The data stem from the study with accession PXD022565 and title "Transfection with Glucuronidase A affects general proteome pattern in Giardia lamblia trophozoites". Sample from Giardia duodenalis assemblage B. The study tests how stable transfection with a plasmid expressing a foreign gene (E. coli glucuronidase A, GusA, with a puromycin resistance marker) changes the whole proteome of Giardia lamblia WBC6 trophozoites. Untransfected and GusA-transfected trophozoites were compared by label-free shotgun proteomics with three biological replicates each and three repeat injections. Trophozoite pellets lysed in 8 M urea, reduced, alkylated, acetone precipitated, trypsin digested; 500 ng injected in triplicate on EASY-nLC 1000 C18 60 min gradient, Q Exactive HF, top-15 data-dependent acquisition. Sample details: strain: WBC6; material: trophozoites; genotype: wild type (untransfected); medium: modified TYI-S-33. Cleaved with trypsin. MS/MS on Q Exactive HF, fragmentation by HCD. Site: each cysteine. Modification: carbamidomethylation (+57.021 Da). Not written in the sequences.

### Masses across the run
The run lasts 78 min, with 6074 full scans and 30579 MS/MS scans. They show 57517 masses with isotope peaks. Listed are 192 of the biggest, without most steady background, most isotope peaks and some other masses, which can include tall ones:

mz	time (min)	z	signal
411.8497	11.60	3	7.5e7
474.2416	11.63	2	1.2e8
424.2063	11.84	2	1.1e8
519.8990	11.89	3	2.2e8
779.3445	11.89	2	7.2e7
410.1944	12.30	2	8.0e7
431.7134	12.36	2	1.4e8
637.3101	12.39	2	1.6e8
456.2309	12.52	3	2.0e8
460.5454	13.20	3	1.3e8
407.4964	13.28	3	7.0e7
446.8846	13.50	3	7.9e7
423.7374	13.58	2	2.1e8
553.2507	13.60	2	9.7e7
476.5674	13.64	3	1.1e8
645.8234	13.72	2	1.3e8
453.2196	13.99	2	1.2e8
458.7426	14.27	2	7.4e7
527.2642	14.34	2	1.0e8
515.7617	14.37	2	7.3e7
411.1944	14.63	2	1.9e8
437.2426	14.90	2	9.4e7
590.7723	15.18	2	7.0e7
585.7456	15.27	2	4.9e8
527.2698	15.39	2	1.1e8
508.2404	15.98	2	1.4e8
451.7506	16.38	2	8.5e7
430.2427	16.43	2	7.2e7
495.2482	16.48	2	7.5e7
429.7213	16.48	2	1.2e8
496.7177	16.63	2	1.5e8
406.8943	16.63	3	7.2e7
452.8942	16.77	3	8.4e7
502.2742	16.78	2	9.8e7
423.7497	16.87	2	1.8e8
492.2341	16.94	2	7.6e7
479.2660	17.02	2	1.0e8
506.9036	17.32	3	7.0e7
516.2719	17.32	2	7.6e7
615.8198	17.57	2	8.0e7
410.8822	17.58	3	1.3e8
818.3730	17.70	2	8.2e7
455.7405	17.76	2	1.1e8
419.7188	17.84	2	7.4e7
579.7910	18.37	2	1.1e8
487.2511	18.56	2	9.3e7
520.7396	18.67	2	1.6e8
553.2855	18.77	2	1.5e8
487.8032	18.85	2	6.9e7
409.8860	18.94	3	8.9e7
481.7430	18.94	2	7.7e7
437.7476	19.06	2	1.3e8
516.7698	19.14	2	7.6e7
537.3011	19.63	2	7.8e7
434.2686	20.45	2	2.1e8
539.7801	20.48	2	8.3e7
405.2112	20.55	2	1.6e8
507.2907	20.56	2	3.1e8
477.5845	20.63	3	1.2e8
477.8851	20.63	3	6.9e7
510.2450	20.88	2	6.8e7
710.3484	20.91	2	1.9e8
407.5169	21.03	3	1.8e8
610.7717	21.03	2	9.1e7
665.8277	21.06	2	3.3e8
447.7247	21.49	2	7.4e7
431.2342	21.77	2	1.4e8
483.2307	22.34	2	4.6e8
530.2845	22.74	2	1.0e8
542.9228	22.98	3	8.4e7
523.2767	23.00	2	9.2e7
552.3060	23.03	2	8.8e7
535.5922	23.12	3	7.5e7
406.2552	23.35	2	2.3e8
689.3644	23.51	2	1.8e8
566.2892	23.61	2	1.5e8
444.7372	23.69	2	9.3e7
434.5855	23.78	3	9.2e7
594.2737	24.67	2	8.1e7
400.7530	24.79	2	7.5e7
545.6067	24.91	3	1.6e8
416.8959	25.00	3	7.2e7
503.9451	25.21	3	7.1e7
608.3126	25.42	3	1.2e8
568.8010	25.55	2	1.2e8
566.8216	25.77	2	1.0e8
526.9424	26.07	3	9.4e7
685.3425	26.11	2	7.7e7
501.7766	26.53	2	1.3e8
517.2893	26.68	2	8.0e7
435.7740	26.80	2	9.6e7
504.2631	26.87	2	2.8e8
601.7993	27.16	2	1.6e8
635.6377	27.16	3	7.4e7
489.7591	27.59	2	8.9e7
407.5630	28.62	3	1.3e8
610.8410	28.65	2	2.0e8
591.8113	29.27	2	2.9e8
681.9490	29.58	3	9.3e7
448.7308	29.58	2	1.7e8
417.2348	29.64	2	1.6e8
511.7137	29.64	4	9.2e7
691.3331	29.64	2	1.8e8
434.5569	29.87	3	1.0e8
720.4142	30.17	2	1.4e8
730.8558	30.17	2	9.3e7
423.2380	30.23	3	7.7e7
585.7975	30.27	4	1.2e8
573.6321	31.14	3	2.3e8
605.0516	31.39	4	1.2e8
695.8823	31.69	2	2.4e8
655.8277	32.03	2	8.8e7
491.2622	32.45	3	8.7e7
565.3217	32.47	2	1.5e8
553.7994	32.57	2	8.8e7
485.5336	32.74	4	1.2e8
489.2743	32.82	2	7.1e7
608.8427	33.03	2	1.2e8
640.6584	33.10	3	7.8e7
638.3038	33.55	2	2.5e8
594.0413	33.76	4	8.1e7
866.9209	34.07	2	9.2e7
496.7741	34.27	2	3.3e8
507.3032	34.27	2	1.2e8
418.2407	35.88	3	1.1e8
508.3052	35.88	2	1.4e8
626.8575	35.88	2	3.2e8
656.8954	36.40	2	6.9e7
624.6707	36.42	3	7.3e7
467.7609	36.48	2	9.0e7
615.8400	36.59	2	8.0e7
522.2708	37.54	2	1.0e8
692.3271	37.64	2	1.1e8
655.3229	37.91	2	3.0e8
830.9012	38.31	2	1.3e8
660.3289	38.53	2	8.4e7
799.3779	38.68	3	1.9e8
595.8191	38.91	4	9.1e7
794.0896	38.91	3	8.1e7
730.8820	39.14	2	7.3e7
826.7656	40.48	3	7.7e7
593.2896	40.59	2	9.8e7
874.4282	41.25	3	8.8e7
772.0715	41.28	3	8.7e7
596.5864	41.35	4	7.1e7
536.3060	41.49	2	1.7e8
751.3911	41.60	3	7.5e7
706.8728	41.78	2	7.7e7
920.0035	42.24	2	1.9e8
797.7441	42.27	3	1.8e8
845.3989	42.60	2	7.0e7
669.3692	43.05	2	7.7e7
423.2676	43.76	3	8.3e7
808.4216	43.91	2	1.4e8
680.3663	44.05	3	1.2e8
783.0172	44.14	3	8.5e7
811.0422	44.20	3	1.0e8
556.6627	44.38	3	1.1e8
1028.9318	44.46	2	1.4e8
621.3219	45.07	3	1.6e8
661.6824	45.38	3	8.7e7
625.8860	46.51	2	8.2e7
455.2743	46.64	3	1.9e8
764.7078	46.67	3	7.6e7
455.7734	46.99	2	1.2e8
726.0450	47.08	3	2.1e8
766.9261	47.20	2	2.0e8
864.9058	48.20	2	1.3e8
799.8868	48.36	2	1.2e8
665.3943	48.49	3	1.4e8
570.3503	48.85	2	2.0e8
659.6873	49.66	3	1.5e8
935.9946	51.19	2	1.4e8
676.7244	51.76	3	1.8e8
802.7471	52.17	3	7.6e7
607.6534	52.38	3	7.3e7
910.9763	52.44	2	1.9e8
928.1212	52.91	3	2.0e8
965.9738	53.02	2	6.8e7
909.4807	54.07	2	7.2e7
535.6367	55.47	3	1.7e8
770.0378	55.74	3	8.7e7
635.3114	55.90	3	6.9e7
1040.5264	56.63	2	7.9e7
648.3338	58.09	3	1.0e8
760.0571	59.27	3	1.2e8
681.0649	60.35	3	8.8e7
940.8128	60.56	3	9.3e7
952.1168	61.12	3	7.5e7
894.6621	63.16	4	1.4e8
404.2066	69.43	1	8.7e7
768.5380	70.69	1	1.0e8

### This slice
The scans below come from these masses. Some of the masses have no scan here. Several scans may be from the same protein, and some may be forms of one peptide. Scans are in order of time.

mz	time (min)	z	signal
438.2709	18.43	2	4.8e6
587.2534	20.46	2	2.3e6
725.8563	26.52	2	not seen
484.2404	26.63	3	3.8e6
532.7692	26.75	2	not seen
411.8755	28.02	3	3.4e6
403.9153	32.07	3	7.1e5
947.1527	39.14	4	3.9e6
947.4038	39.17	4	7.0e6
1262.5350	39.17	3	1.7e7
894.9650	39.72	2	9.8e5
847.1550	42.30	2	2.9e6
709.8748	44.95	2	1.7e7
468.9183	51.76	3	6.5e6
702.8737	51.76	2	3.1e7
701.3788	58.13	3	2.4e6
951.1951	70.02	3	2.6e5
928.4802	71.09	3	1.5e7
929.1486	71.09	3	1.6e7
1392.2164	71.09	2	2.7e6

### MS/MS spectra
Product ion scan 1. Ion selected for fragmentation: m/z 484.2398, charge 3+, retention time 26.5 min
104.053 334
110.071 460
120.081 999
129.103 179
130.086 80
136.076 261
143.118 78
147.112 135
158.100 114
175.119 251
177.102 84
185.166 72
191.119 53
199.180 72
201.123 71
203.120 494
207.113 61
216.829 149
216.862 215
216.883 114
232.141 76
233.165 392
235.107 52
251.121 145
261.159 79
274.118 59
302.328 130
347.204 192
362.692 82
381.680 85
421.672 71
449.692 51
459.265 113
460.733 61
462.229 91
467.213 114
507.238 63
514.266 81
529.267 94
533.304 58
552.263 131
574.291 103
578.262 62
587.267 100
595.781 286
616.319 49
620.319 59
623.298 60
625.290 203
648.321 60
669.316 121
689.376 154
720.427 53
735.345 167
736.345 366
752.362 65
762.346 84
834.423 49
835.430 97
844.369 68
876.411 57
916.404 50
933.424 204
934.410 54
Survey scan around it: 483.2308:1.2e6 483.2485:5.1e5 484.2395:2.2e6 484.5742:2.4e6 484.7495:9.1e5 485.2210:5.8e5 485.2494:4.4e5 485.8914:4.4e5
Best candidate: IFSGIGNHYDATR
ID confidence: very strong
Peak assignments: 110.071: imm(H), 120.081: imm(F), 136.076: imm(Y), 175.119: y1+, 207.113: int. FS-CO, 233.165: a2+, 235.107: int. FS, 261.159: b2+, 347.204: y3+, 381.680: y6++, 462.229: y4+, 467.213: y8++, 552.263: y10++, 587.267: y11-NH3++, 595.781: y11++, 625.290: y5+, 669.316: y12++, 762.346: y6+, 916.404: y8-NH3+, 933.424: y8+

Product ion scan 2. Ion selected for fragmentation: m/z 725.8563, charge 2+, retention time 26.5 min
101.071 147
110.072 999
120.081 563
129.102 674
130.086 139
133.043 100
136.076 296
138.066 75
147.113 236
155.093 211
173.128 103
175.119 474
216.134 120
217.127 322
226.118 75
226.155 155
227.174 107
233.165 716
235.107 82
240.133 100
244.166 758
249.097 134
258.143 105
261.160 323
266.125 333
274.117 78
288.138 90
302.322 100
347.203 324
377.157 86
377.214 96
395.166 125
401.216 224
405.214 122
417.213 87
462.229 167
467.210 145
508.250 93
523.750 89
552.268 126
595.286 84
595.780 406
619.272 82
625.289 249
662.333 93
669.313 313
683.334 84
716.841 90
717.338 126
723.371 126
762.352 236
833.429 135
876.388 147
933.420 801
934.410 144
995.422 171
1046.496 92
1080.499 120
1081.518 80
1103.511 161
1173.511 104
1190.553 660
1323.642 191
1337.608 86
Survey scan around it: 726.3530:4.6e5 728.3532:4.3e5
Same neutral mass as scan 1, in a different charge state and at about the same time. Recurring here: that scan's y4+, y5+, y6+, y8+, y8++, y10++, y11++ and y12++.
Best candidate: IFSGIGNHYDATR
ID confidence: very strong
Peak assignments: 110.072: imm(H), 120.081: imm(F), 136.076: imm(Y), 175.119: y1+, 233.165: a2+, 235.107: int. FS, 240.133: int. SGI-H2O, 258.143: int. SGI, 261.160: b2+, 347.203: y3+, 405.214: b4+, 462.229: y4+, 467.210: y8++, 523.750: y9++, 552.268: y10++, 595.780: y11++, 625.289: y5+, 669.313: y12++, 716.841: prec-H2O++, 717.338: prec-NH3++, 762.352: y6+, 876.388: y7+, 933.420: y8+, 1046.496: y9+, 1103.511: y10+, 1173.511: y11-NH3+, 1190.553: y11+, 1337.608: y12+

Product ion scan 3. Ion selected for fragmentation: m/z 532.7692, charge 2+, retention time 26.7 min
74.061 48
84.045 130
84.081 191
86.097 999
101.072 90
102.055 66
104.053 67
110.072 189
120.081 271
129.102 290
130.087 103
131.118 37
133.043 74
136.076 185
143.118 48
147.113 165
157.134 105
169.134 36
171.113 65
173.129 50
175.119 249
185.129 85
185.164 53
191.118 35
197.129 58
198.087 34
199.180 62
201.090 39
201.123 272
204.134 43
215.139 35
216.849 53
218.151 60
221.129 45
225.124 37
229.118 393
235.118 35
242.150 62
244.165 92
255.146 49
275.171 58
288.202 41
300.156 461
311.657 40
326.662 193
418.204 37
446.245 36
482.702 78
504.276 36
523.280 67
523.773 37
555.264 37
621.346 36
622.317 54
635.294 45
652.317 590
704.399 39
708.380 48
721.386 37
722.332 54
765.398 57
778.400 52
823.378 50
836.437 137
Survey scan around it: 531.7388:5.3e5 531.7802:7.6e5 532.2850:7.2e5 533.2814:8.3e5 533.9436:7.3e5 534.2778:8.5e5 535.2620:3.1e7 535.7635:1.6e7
Best candidate: GDIGVHYFR isolated at M+1
ID confidence: weak
Other possibilities: TVAADEM(ox)IAK [very weak]
Peak assignments (first sequence): 86.097: imm(L/I), 110.072: imm(H), 120.081: imm(F), 136.076: imm(Y), 175.119: y1+, 311.657: y4++, 446.245: y7++, 622.317: y4+, 721.386: y5+, 778.400: y6+

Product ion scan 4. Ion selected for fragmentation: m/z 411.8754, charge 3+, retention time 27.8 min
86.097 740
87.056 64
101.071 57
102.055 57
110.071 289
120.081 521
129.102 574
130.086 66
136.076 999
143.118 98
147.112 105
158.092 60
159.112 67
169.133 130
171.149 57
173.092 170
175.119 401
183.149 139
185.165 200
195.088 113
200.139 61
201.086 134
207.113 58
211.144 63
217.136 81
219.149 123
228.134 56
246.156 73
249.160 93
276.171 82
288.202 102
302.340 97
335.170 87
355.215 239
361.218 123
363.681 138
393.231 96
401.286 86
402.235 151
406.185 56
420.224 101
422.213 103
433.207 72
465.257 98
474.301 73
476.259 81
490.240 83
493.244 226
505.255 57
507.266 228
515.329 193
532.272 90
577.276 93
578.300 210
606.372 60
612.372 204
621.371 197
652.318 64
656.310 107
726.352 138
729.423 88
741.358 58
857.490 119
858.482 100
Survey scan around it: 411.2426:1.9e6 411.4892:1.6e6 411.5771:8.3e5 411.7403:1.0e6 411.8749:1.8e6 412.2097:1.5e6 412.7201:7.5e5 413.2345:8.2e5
Best candidate: HGGIGAYANFAR
ID confidence: very strong
Peak assignments: 86.097: imm(L/I), 87.056: imm(N), 110.071: imm(H), 120.081: imm(F), 136.076: imm(Y), 158.092: y1-NH3+, 175.119: y1+, 195.088: b2+, 228.134: int. GGI, 246.156: y2+, 393.231: y3+, 422.213: b5+, 465.257: a6+, 490.240: y4-NH3+, 493.244: b6+, 507.266: y4+, 578.300: y5+, 656.310: b7+, 741.358: y6+

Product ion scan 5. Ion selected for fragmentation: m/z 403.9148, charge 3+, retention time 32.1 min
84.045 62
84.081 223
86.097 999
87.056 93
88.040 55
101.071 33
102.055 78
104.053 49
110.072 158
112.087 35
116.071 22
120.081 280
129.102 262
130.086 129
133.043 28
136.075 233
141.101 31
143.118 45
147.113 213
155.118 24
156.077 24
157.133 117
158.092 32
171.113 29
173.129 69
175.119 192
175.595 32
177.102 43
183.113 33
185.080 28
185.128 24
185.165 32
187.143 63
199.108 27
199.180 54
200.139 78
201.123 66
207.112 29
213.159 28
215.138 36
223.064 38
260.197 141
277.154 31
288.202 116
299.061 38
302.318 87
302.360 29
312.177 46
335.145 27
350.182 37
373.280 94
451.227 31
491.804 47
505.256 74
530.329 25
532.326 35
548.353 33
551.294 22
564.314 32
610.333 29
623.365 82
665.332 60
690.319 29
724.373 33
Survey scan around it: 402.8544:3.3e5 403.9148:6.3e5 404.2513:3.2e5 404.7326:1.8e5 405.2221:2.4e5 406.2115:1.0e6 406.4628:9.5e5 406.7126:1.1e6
Best candidate: NLRPENILLK
ID confidence: very strong
Source protein: non-specific serine/threonine protein kinase (QR46_1558, A0A132NWI6)
Peak assignments: 84.045: imm(E-H2O), 84.081: imm(K-NH3), 86.097: imm(L/I), 87.056: a1+, 102.055: imm(E), 112.087: imm(R-NH3), 129.102: y1-H2O+, 130.086: y1-NH3+, 147.113: y1+, 187.143: y3++, 200.139: a2+, 260.197: y2+, 373.280: y3+, 491.804: y8++, 548.353: y9++, 610.333: b5+, 724.373: b6+

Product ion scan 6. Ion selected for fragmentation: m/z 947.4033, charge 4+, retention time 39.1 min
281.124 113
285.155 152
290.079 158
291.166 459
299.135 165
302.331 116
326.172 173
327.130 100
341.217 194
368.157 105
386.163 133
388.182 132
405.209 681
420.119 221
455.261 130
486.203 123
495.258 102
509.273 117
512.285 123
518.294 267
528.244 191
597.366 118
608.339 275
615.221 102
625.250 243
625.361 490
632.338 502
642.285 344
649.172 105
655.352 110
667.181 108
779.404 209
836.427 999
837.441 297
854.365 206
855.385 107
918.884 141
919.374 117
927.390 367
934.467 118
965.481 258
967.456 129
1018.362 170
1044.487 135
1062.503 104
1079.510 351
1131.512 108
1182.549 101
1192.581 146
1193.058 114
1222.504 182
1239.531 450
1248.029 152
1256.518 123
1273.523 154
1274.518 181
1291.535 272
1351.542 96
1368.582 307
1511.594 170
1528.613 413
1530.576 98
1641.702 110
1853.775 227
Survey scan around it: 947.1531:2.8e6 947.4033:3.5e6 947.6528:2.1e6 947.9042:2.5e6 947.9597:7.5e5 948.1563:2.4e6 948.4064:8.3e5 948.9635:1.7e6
Best candidate: VQLNGISCGDSCPSNSAANPDICECNEGFNLNSGK isolated at M+1
ID confidence: very strong
Peak assignments: 281.124: int. PSN-H2O, 285.155: int. LNG, 290.079: int. CE, 291.166: y3+, 299.135: int. PSN, 326.172: int. PDI, 327.130: int. NPD, 341.217: b3+, 388.182: y4-NH3+, 405.209: y4+, 420.119: int. SCGD, 455.261: b4+, 486.203: int. PDIC, 495.258: b5-NH3+, 512.285: b5+, 518.294: y5+, 528.244: int. PSNSAA, 608.339: b6-NH3+, 625.361: b6+, 632.338: y6+, 779.404: y7+, 836.427: y8+, 918.884: y16-NH3++, 927.390: y16++, 965.481: y9+, 1044.487: b10+, 1079.510: y10+, 1131.512: b11+, 1222.504: y11-NH3+, 1239.531: y11+, 1248.029: y23++, 1273.523: b12-H2O+, 1274.518: b12-NH3+, 1291.535: b12+, 1351.542: y12-NH3+, 1368.582: y12+, 1511.594: y13-NH3+, 1528.613: y13+, 1641.702: y14+, 1853.775: y16+

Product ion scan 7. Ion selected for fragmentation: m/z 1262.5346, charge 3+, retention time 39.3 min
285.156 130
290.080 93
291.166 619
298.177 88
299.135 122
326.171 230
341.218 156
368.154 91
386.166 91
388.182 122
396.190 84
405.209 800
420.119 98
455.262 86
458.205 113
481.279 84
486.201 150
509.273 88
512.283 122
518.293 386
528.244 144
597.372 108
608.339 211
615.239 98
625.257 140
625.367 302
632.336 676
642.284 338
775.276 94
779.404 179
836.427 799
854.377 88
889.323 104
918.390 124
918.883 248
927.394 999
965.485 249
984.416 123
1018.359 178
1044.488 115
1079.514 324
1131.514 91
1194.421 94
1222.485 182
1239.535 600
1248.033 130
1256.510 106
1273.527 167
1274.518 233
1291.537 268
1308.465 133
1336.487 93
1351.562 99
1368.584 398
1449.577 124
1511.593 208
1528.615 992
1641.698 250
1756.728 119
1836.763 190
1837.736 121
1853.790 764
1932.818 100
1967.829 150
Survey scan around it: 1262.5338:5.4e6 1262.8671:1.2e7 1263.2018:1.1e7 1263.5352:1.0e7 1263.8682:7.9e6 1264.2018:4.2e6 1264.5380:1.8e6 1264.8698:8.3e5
Best candidate: VQLNGISCGDSCPSNSAANPDICECNEGFNLNSGK
ID confidence: very strong
Peak assignments: 285.156: int. LNG, 290.080: int. CE, 291.166: y3+, 299.135: int. PSN, 326.171: int. PDI, 341.218: b3+, 386.166: int. PSNS, 388.182: y4-NH3+, 405.209: y4+, 420.119: int. SCGD, 455.262: b4+, 486.201: int. PDIC, 512.283: b5+, 518.293: y5+, 528.244: int. PSNSAA, 597.372: a6+, 608.339: b6-NH3+, 625.367: b6+, 632.336: y6+, 775.276: int. PDICEC, 779.404: y7+, 836.427: y8+, 918.390: y16-H2O++, 918.883: y16-NH3++, 927.394: y16++, 984.416: y17++, 1079.514: y10+, 1131.514: b11+, 1239.535: y11+, 1248.033: y23++, 1273.527: b12-H2O+, 1274.518: b12-NH3+, 1291.537: b12+, 1351.562: y12-NH3+, 1368.584: y12+, 1511.593: y13-NH3+, 1528.615: y13+, 1641.698: y14+, 1756.728: y15+, 1836.763: y16-NH3+, 1853.790: y16+, 1932.818: b19+, 1967.829: y17+

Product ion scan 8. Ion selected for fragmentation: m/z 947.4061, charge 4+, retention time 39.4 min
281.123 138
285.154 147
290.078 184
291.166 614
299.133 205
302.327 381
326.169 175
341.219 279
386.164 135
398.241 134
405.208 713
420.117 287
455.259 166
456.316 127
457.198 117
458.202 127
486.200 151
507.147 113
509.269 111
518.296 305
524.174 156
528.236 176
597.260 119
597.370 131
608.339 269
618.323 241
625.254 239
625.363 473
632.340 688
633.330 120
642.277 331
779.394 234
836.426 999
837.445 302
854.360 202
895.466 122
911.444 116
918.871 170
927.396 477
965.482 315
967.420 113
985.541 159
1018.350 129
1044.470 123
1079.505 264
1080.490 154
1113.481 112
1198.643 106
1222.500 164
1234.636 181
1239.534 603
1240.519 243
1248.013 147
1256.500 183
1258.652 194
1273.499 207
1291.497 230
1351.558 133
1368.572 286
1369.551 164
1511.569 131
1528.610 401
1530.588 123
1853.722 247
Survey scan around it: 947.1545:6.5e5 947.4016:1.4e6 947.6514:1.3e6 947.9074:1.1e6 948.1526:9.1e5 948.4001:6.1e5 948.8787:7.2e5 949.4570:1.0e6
Best candidate: VQLNGISCGDSCPSNSAANPDICECNEGFNLNSGK isolated at M+1
ID confidence: strong
Peak assignments: 281.123: int. PSN-H2O, 285.154: int. LNG, 290.078: int. CE, 291.166: y3+, 299.133: int. PSN, 326.169: int. PDI, 341.219: b3+, 386.164: int. PSNS, 398.241: int. LNGI, 405.208: y4+, 420.117: int. SCGD, 455.259: b4+, 486.200: int. PDIC, 518.296: y5+, 528.236: int. PSNSAA, 597.370: a6+, 608.339: b6-NH3+, 625.363: b6+, 632.340: y6+, 779.394: y7+, 836.426: y8+, 911.444: b9-H2O+, 918.871: y16-NH3++, 927.396: y16++, 965.482: y9+, 1044.470: b10+, 1079.505: y10+, 1113.481: b11-H2O+, 1222.500: y11-NH3+, 1239.534: y11+, 1248.013: y23++, 1351.558: y12-NH3+, 1368.572: y12+, 1511.569: y13-NH3+, 1528.610: y13+

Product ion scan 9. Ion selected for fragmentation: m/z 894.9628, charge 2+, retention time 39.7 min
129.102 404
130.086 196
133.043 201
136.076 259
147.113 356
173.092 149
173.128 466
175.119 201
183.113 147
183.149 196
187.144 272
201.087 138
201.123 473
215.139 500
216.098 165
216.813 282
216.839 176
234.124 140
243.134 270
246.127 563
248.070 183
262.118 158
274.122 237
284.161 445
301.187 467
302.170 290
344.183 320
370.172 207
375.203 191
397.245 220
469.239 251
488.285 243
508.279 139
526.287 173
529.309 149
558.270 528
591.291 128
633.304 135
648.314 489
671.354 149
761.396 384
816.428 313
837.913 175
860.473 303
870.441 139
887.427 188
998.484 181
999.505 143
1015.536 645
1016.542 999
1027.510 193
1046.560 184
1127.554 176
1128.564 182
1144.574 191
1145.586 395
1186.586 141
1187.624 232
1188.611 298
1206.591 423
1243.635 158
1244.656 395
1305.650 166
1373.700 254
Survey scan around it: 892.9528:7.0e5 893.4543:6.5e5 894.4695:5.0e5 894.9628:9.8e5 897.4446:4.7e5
Best candidate: LPGSQVCSVVLGGNCLK isolated at M+1
ID confidence: very strong
Peak assignments: 129.102: y1-H2O+, 130.086: y1-NH3+, 133.043: imm(C(cam)), 147.113: y1+, 183.149: a2+, 591.291: y5+, 648.314: y6+, 761.396: y7+, 837.913: y16++, 860.473: y8+, 1027.510: b10+, 1046.560: y10+, 1206.591: y11+, 1305.650: y12+

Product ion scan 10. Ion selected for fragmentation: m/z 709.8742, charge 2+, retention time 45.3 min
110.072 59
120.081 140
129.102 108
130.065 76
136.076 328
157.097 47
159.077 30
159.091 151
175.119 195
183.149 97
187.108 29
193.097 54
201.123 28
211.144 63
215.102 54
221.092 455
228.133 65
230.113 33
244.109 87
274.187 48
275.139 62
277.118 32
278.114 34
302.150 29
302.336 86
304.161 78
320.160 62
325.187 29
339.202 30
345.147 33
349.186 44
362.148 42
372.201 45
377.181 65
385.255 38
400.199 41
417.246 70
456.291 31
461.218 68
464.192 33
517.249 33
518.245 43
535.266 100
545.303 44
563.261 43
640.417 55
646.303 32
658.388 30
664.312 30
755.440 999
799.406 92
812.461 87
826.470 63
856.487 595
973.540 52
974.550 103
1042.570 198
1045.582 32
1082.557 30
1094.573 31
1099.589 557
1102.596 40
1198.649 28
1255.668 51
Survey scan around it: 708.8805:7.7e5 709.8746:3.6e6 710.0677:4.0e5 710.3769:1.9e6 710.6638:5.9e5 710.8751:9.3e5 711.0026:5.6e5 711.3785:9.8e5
Best candidate: YGVGWTPLQLER
ID confidence: very strong
Peak assignments: 129.102: int. GV-CO, 136.076: imm(Y), 157.097: int. GV, 159.091: imm(W), 175.119: y1+, 183.149: int. PL-CO, 193.097: a2+, 211.144: int. PL, 221.092: b2+, 244.109: int. GW, 302.150: b3-H2O+, 304.161: y2+, 320.160: b3+, 339.202: int. PLQ, 349.186: a4+, 377.181: b4+, 400.199: int. GVGW, 417.246: y3+, 535.266: a5+, 545.303: y4+, 563.261: b5+, 646.303: b6-H2O+, 658.388: y5+, 664.312: b6+, 755.440: y6+, 856.487: y7+, 1042.570: y8+, 1082.557: y9-NH3+, 1099.589: y9+, 1198.649: y10+, 1255.668: y11+

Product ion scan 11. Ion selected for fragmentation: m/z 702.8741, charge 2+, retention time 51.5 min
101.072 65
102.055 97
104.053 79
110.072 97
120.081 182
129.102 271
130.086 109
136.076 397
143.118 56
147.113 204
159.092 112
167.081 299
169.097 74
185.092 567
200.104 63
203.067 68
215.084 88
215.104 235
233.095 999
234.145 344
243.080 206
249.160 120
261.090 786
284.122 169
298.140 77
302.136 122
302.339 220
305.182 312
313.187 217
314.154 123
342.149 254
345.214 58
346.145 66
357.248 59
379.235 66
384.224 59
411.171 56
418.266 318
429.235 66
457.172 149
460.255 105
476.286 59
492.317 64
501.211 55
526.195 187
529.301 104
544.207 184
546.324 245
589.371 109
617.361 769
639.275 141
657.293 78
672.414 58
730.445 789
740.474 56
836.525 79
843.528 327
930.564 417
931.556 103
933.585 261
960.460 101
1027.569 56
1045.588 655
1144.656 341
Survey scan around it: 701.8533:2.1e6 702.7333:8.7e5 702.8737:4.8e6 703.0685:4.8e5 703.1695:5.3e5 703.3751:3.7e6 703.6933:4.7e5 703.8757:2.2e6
Best candidate: EMVDSLLAQLASK
ID confidence: very strong
Peak assignments: 101.072: imm(Q), 102.055: a1+, 104.053: imm(M), 129.102: y1-H2O+, 130.086: y1-NH3+, 147.113: y1+, 200.104: int. AQ, 203.067: int. DS, 215.104: int. VD, 233.095: a2+, 234.145: y2+, 243.080: b2-H2O+, 261.090: b2+, 284.122: int. VDS-H2O, 302.136: int. VDS, 305.182: y3+, 313.187: int. LAQ, 342.149: b3-H2O+, 346.145: int. MVD, 384.224: int. AQLA, 418.266: y4+, 429.235: int. DSLL, 457.172: b4-H2O+, 529.301: y5-NH3+, 544.207: b5-H2O+, 546.324: y5+, 617.361: y6+, 657.293: b6-H2O+, 730.445: y7+, 843.528: y8+, 930.564: y9+, 1027.569: y10-H2O+, 1045.588: y10+, 1144.656: y11+

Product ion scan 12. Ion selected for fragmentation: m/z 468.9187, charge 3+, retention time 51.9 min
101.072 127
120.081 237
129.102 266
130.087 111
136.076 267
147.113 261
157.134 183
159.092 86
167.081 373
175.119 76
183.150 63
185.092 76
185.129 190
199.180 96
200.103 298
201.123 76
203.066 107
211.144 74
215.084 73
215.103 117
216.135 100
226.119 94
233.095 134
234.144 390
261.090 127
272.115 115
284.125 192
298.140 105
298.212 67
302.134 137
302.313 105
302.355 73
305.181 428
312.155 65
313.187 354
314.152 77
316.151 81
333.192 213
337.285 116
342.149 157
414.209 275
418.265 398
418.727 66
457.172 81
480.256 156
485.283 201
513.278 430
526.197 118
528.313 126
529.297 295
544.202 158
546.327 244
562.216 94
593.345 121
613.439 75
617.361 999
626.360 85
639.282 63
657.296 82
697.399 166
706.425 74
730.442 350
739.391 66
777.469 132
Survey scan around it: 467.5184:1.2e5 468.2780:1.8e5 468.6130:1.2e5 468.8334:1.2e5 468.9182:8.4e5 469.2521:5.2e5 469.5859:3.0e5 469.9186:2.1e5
The same neutral mass as scan 11, in a different charge state and at about the same time. Shared peaks include scan 11's b2+, y1+, y2+, y3+, y4+, y5+, y6+ and y7+.
Best candidate: EMVDSLLAQLASK
ID confidence: very strong
Peak assignments: 101.072: imm(Q), 129.102: y1-H2O+, 130.087: y1-NH3+, 147.113: y1+, 157.134: int. LA-CO, 185.129: int. LA, 200.103: int. AQ, 201.123: y4-NH3++, 203.066: int. DS, 215.103: int. VD, 216.135: y2-H2O+, 233.095: a2+, 234.144: y2+, 261.090: b2+, 284.125: int. VDS-H2O, 298.140: int. DSL-H2O, 298.212: int. LLA, 302.134: int. VDS, 305.181: y3+, 313.187: int. LAQ, 316.151: int. DSL, 342.149: b3-H2O+, 418.265: y4+, 457.172: b4-H2O+, 528.313: y5-H2O+, 529.297: y5-NH3+, 544.202: b5-H2O+, 546.327: y5+, 562.216: b5+, 617.361: y6+, 657.296: b6-H2O+, 730.442: y7+
Likely co-fragmented peptide: REQVLALIFWK [z=3] - 333.192: y2+, 414.209: b3+, 480.256: y3+, 513.278: b4+, 593.345: y4+, 626.360: b5+, 697.399: b6+, 706.425: y5+, 777.469: y6+

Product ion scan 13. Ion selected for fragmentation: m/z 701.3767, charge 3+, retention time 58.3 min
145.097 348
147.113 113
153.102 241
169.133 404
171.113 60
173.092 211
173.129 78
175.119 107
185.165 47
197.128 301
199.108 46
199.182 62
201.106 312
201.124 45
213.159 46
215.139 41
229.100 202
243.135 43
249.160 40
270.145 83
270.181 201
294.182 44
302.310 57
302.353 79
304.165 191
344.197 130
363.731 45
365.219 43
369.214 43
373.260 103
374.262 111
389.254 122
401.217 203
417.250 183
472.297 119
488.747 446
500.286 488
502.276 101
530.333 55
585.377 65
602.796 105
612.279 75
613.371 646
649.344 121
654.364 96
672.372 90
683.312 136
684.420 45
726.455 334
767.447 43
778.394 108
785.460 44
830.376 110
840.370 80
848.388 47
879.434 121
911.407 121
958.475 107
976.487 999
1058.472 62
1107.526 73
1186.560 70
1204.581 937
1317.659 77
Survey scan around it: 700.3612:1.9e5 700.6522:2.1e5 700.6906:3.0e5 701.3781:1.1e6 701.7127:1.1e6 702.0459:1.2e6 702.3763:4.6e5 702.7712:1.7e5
Best candidate: TAPVFGVIIPMPTEFHAFK
ID confidence: very strong
Peak assignments: 145.097: a2+, 147.113: y1+, 169.133: int. PV-CO, 171.113: int. PT-CO, 173.092: b2+, 185.165: int. VI-CO, 197.128: int. PV, 199.108: int. PT, 201.106: int. PM-CO, 213.159: int. VI, 229.100: int. PM, 270.145: b3+, 270.181: int. GVI, 294.182: y2+, 304.165: int. VFG, 344.197: int. PVF, 365.219: y3+, 369.214: b4+, 401.217: int. PVFG, 417.250: int. FGVI, 488.747: y8++, 500.286: int. PVFGV, 502.276: y4+, 602.796: y10++, 612.279: int. PTEFH, 613.371: int. PVFGVI, 649.344: y5+, 654.364: b7-H2O+, 672.372: b7+, 683.312: int. PTEFHA, 767.447: b8-H2O+, 778.394: y6+, 785.460: b8+, 879.434: y7+, 958.475: y8-H2O+, 976.487: y8+, 1107.526: y9+, 1186.560: y10-H2O+, 1204.581: y10+, 1317.659: y11+

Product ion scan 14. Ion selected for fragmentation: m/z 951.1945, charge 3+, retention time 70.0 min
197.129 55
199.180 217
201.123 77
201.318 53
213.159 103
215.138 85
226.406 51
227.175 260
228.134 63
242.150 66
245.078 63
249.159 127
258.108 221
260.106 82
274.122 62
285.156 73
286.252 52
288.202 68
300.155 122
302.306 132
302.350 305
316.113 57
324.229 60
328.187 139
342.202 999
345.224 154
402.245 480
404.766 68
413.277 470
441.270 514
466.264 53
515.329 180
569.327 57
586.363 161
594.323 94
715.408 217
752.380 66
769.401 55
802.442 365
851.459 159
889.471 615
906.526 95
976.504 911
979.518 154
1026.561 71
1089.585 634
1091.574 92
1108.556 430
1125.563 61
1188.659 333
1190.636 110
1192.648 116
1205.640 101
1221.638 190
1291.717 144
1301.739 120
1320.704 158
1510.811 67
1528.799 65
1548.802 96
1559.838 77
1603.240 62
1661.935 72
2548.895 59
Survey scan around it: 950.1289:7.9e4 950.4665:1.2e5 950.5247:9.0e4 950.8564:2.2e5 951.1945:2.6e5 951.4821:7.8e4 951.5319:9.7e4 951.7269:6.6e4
Best candidate: LLDVPPTGIQSAVQEIVLSSSEALGGLR isolated at M+2
ID confidence: strong
Peak assignments: 197.129: int. VP, 199.180: a2+, 201.123: int. LS, 213.159: int. IV, 227.175: b2+, 228.134: int. VQ, 242.150: int. IQ, 258.108: int. QE, 288.202: y2+, 328.187: int. LDV, 342.202: b3+, 345.224: y3+, 402.245: y4+, 413.277: a4+, 441.270: b4+, 466.264: int. PPTGI, 515.329: y5+, 586.363: y6+, 594.323: int. PPTGIQ, 715.408: y7+, 802.442: y8+, 889.471: y9+, 906.526: b9+, 976.504: y10+, 1089.585: y11+, 1188.659: y12+, 1192.648: b12+, 1291.717: b13+, 1301.739: y13+

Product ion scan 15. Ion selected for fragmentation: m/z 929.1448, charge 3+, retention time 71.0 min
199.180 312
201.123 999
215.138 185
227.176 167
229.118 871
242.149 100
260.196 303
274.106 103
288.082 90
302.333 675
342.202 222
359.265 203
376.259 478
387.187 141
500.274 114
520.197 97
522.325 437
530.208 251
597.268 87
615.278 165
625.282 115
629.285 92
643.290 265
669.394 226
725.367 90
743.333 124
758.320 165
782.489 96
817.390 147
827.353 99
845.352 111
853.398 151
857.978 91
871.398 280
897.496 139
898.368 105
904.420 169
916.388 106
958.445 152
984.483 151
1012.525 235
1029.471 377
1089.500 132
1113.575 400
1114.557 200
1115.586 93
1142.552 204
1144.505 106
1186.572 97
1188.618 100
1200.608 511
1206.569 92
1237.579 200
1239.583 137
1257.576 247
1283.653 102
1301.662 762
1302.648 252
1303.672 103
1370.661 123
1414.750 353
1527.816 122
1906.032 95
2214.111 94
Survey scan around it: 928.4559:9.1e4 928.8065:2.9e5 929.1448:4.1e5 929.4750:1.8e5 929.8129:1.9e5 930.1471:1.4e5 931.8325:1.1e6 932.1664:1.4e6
Best candidate: DIIN(deam)GDELLSDAIITSTDDLFYVIK isolated at M+1
ID confidence: strong
Peak assignments: 199.180: int. II-CO, 201.123: a2+, 215.138: int. IT, 227.176: int. II, 229.118: b2+, 260.196: y2+, 288.082: int. N(deam)GD, 342.202: b3+, 359.265: y3+, 387.187: int. LSDA, 522.325: y4+, 629.285: b6+, 669.394: y5+, 758.320: b7+, 782.489: y6+, 853.398: b8-H2O+, 871.398: b8+, 897.496: y7+, 984.483: b9+, 1012.525: y8+, 1113.575: y9+, 1200.608: y10+, 1239.583: b12-H2O+, 1257.576: b12+, 1283.653: y11-H2O+, 1301.662: y11+, 1370.661: b13+, 1414.750: y12+, 1527.816: y13+

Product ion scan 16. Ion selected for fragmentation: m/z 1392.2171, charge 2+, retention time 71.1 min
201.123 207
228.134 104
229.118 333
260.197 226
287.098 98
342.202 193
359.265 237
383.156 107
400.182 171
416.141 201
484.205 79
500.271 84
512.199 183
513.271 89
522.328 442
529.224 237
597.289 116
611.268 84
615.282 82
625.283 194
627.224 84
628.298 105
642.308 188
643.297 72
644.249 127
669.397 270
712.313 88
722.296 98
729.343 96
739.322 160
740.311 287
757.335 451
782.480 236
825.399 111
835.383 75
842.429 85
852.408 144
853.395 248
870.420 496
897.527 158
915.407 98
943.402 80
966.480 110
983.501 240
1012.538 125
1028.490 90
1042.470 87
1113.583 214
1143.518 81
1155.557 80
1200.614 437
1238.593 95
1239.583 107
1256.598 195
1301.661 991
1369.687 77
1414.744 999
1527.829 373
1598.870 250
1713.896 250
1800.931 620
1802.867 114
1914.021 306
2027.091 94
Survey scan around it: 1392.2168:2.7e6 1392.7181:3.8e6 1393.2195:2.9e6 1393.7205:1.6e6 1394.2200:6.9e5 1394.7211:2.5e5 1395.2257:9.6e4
Best candidate: DIINGDELLSDAIITSTDDLFYVIK
ID confidence: very strong
Peak assignments: 201.123: a2+, 228.134: int. IN, 229.118: b2+, 260.197: y2+, 287.098: int. NGD, 342.202: b3+, 359.265: y3+, 400.182: int. INGD, 416.141: int. NGDE, 513.271: b5+, 522.328: y4+, 611.268: b6-NH3+, 628.298: b6+, 669.397: y5+, 729.343: a7+, 739.322: b7-H2O+, 740.311: b7-NH3+, 757.335: b7+, 782.480: y6+, 842.429: a8+, 852.408: b8-H2O+, 853.395: b8-NH3+, 870.420: b8+, 966.480: b9-NH3+, 983.501: b9+, 1012.538: y8+, 1113.583: y9+, 1200.614: y10+, 1238.593: b12-H2O+, 1239.583: b12-NH3+, 1256.598: b12+, 1301.661: y11+, 1369.687: b13+, 1414.744: y12+, 1527.829: y13+, 1598.870: y14+, 1713.896: y15+, 1800.931: y16+, 1914.021: y17+, 2027.091: y18+

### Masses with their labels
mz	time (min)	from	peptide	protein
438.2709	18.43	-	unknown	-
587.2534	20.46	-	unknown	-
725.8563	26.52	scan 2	IFSGIGNHYDATR	-
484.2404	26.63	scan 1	IFSGIGNHYDATR	-
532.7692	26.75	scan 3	GDIGVHYFR isolated at M+1 (uncertain)	-
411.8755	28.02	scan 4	HGGIGAYANFAR	-
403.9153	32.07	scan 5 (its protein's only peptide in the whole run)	NLRPENILLK	non-specific serine/threonine protein kinase (A0A132NWI6) (rests on one peptide)
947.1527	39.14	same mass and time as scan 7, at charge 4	VQLNGISCGDSCPSNSAANPDICECNEGFNLNSGK	-
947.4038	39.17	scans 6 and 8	VQLNGISCGDSCPSNSAANPDICECNEGFNLNSGK isolated at M+1	-
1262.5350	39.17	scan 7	VQLNGISCGDSCPSNSAANPDICECNEGFNLNSGK	-
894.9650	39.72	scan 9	LPGSQVCSVVLGGNCLK isolated at M+1	-
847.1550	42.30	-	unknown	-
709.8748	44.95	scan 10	YGVGWTPLQLER	-
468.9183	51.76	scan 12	EMVDSLLAQLASK	-
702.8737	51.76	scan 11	EMVDSLLAQLASK	-
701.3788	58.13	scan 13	TAPVFGVIIPMPTEFHAFK	-
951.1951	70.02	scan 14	LLDVPPTGIQSAVQEIVLSSSEALGGLR isolated at M+2	-
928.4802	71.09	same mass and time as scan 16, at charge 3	DIINGDELLSDAIITSTDDLFYVIK	-
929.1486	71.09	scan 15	DIIN(deam)GDELLSDAIITSTDDLFYVIK isolated at M+1	-
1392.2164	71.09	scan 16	DIINGDELLSDAIITSTDDLFYVIK	-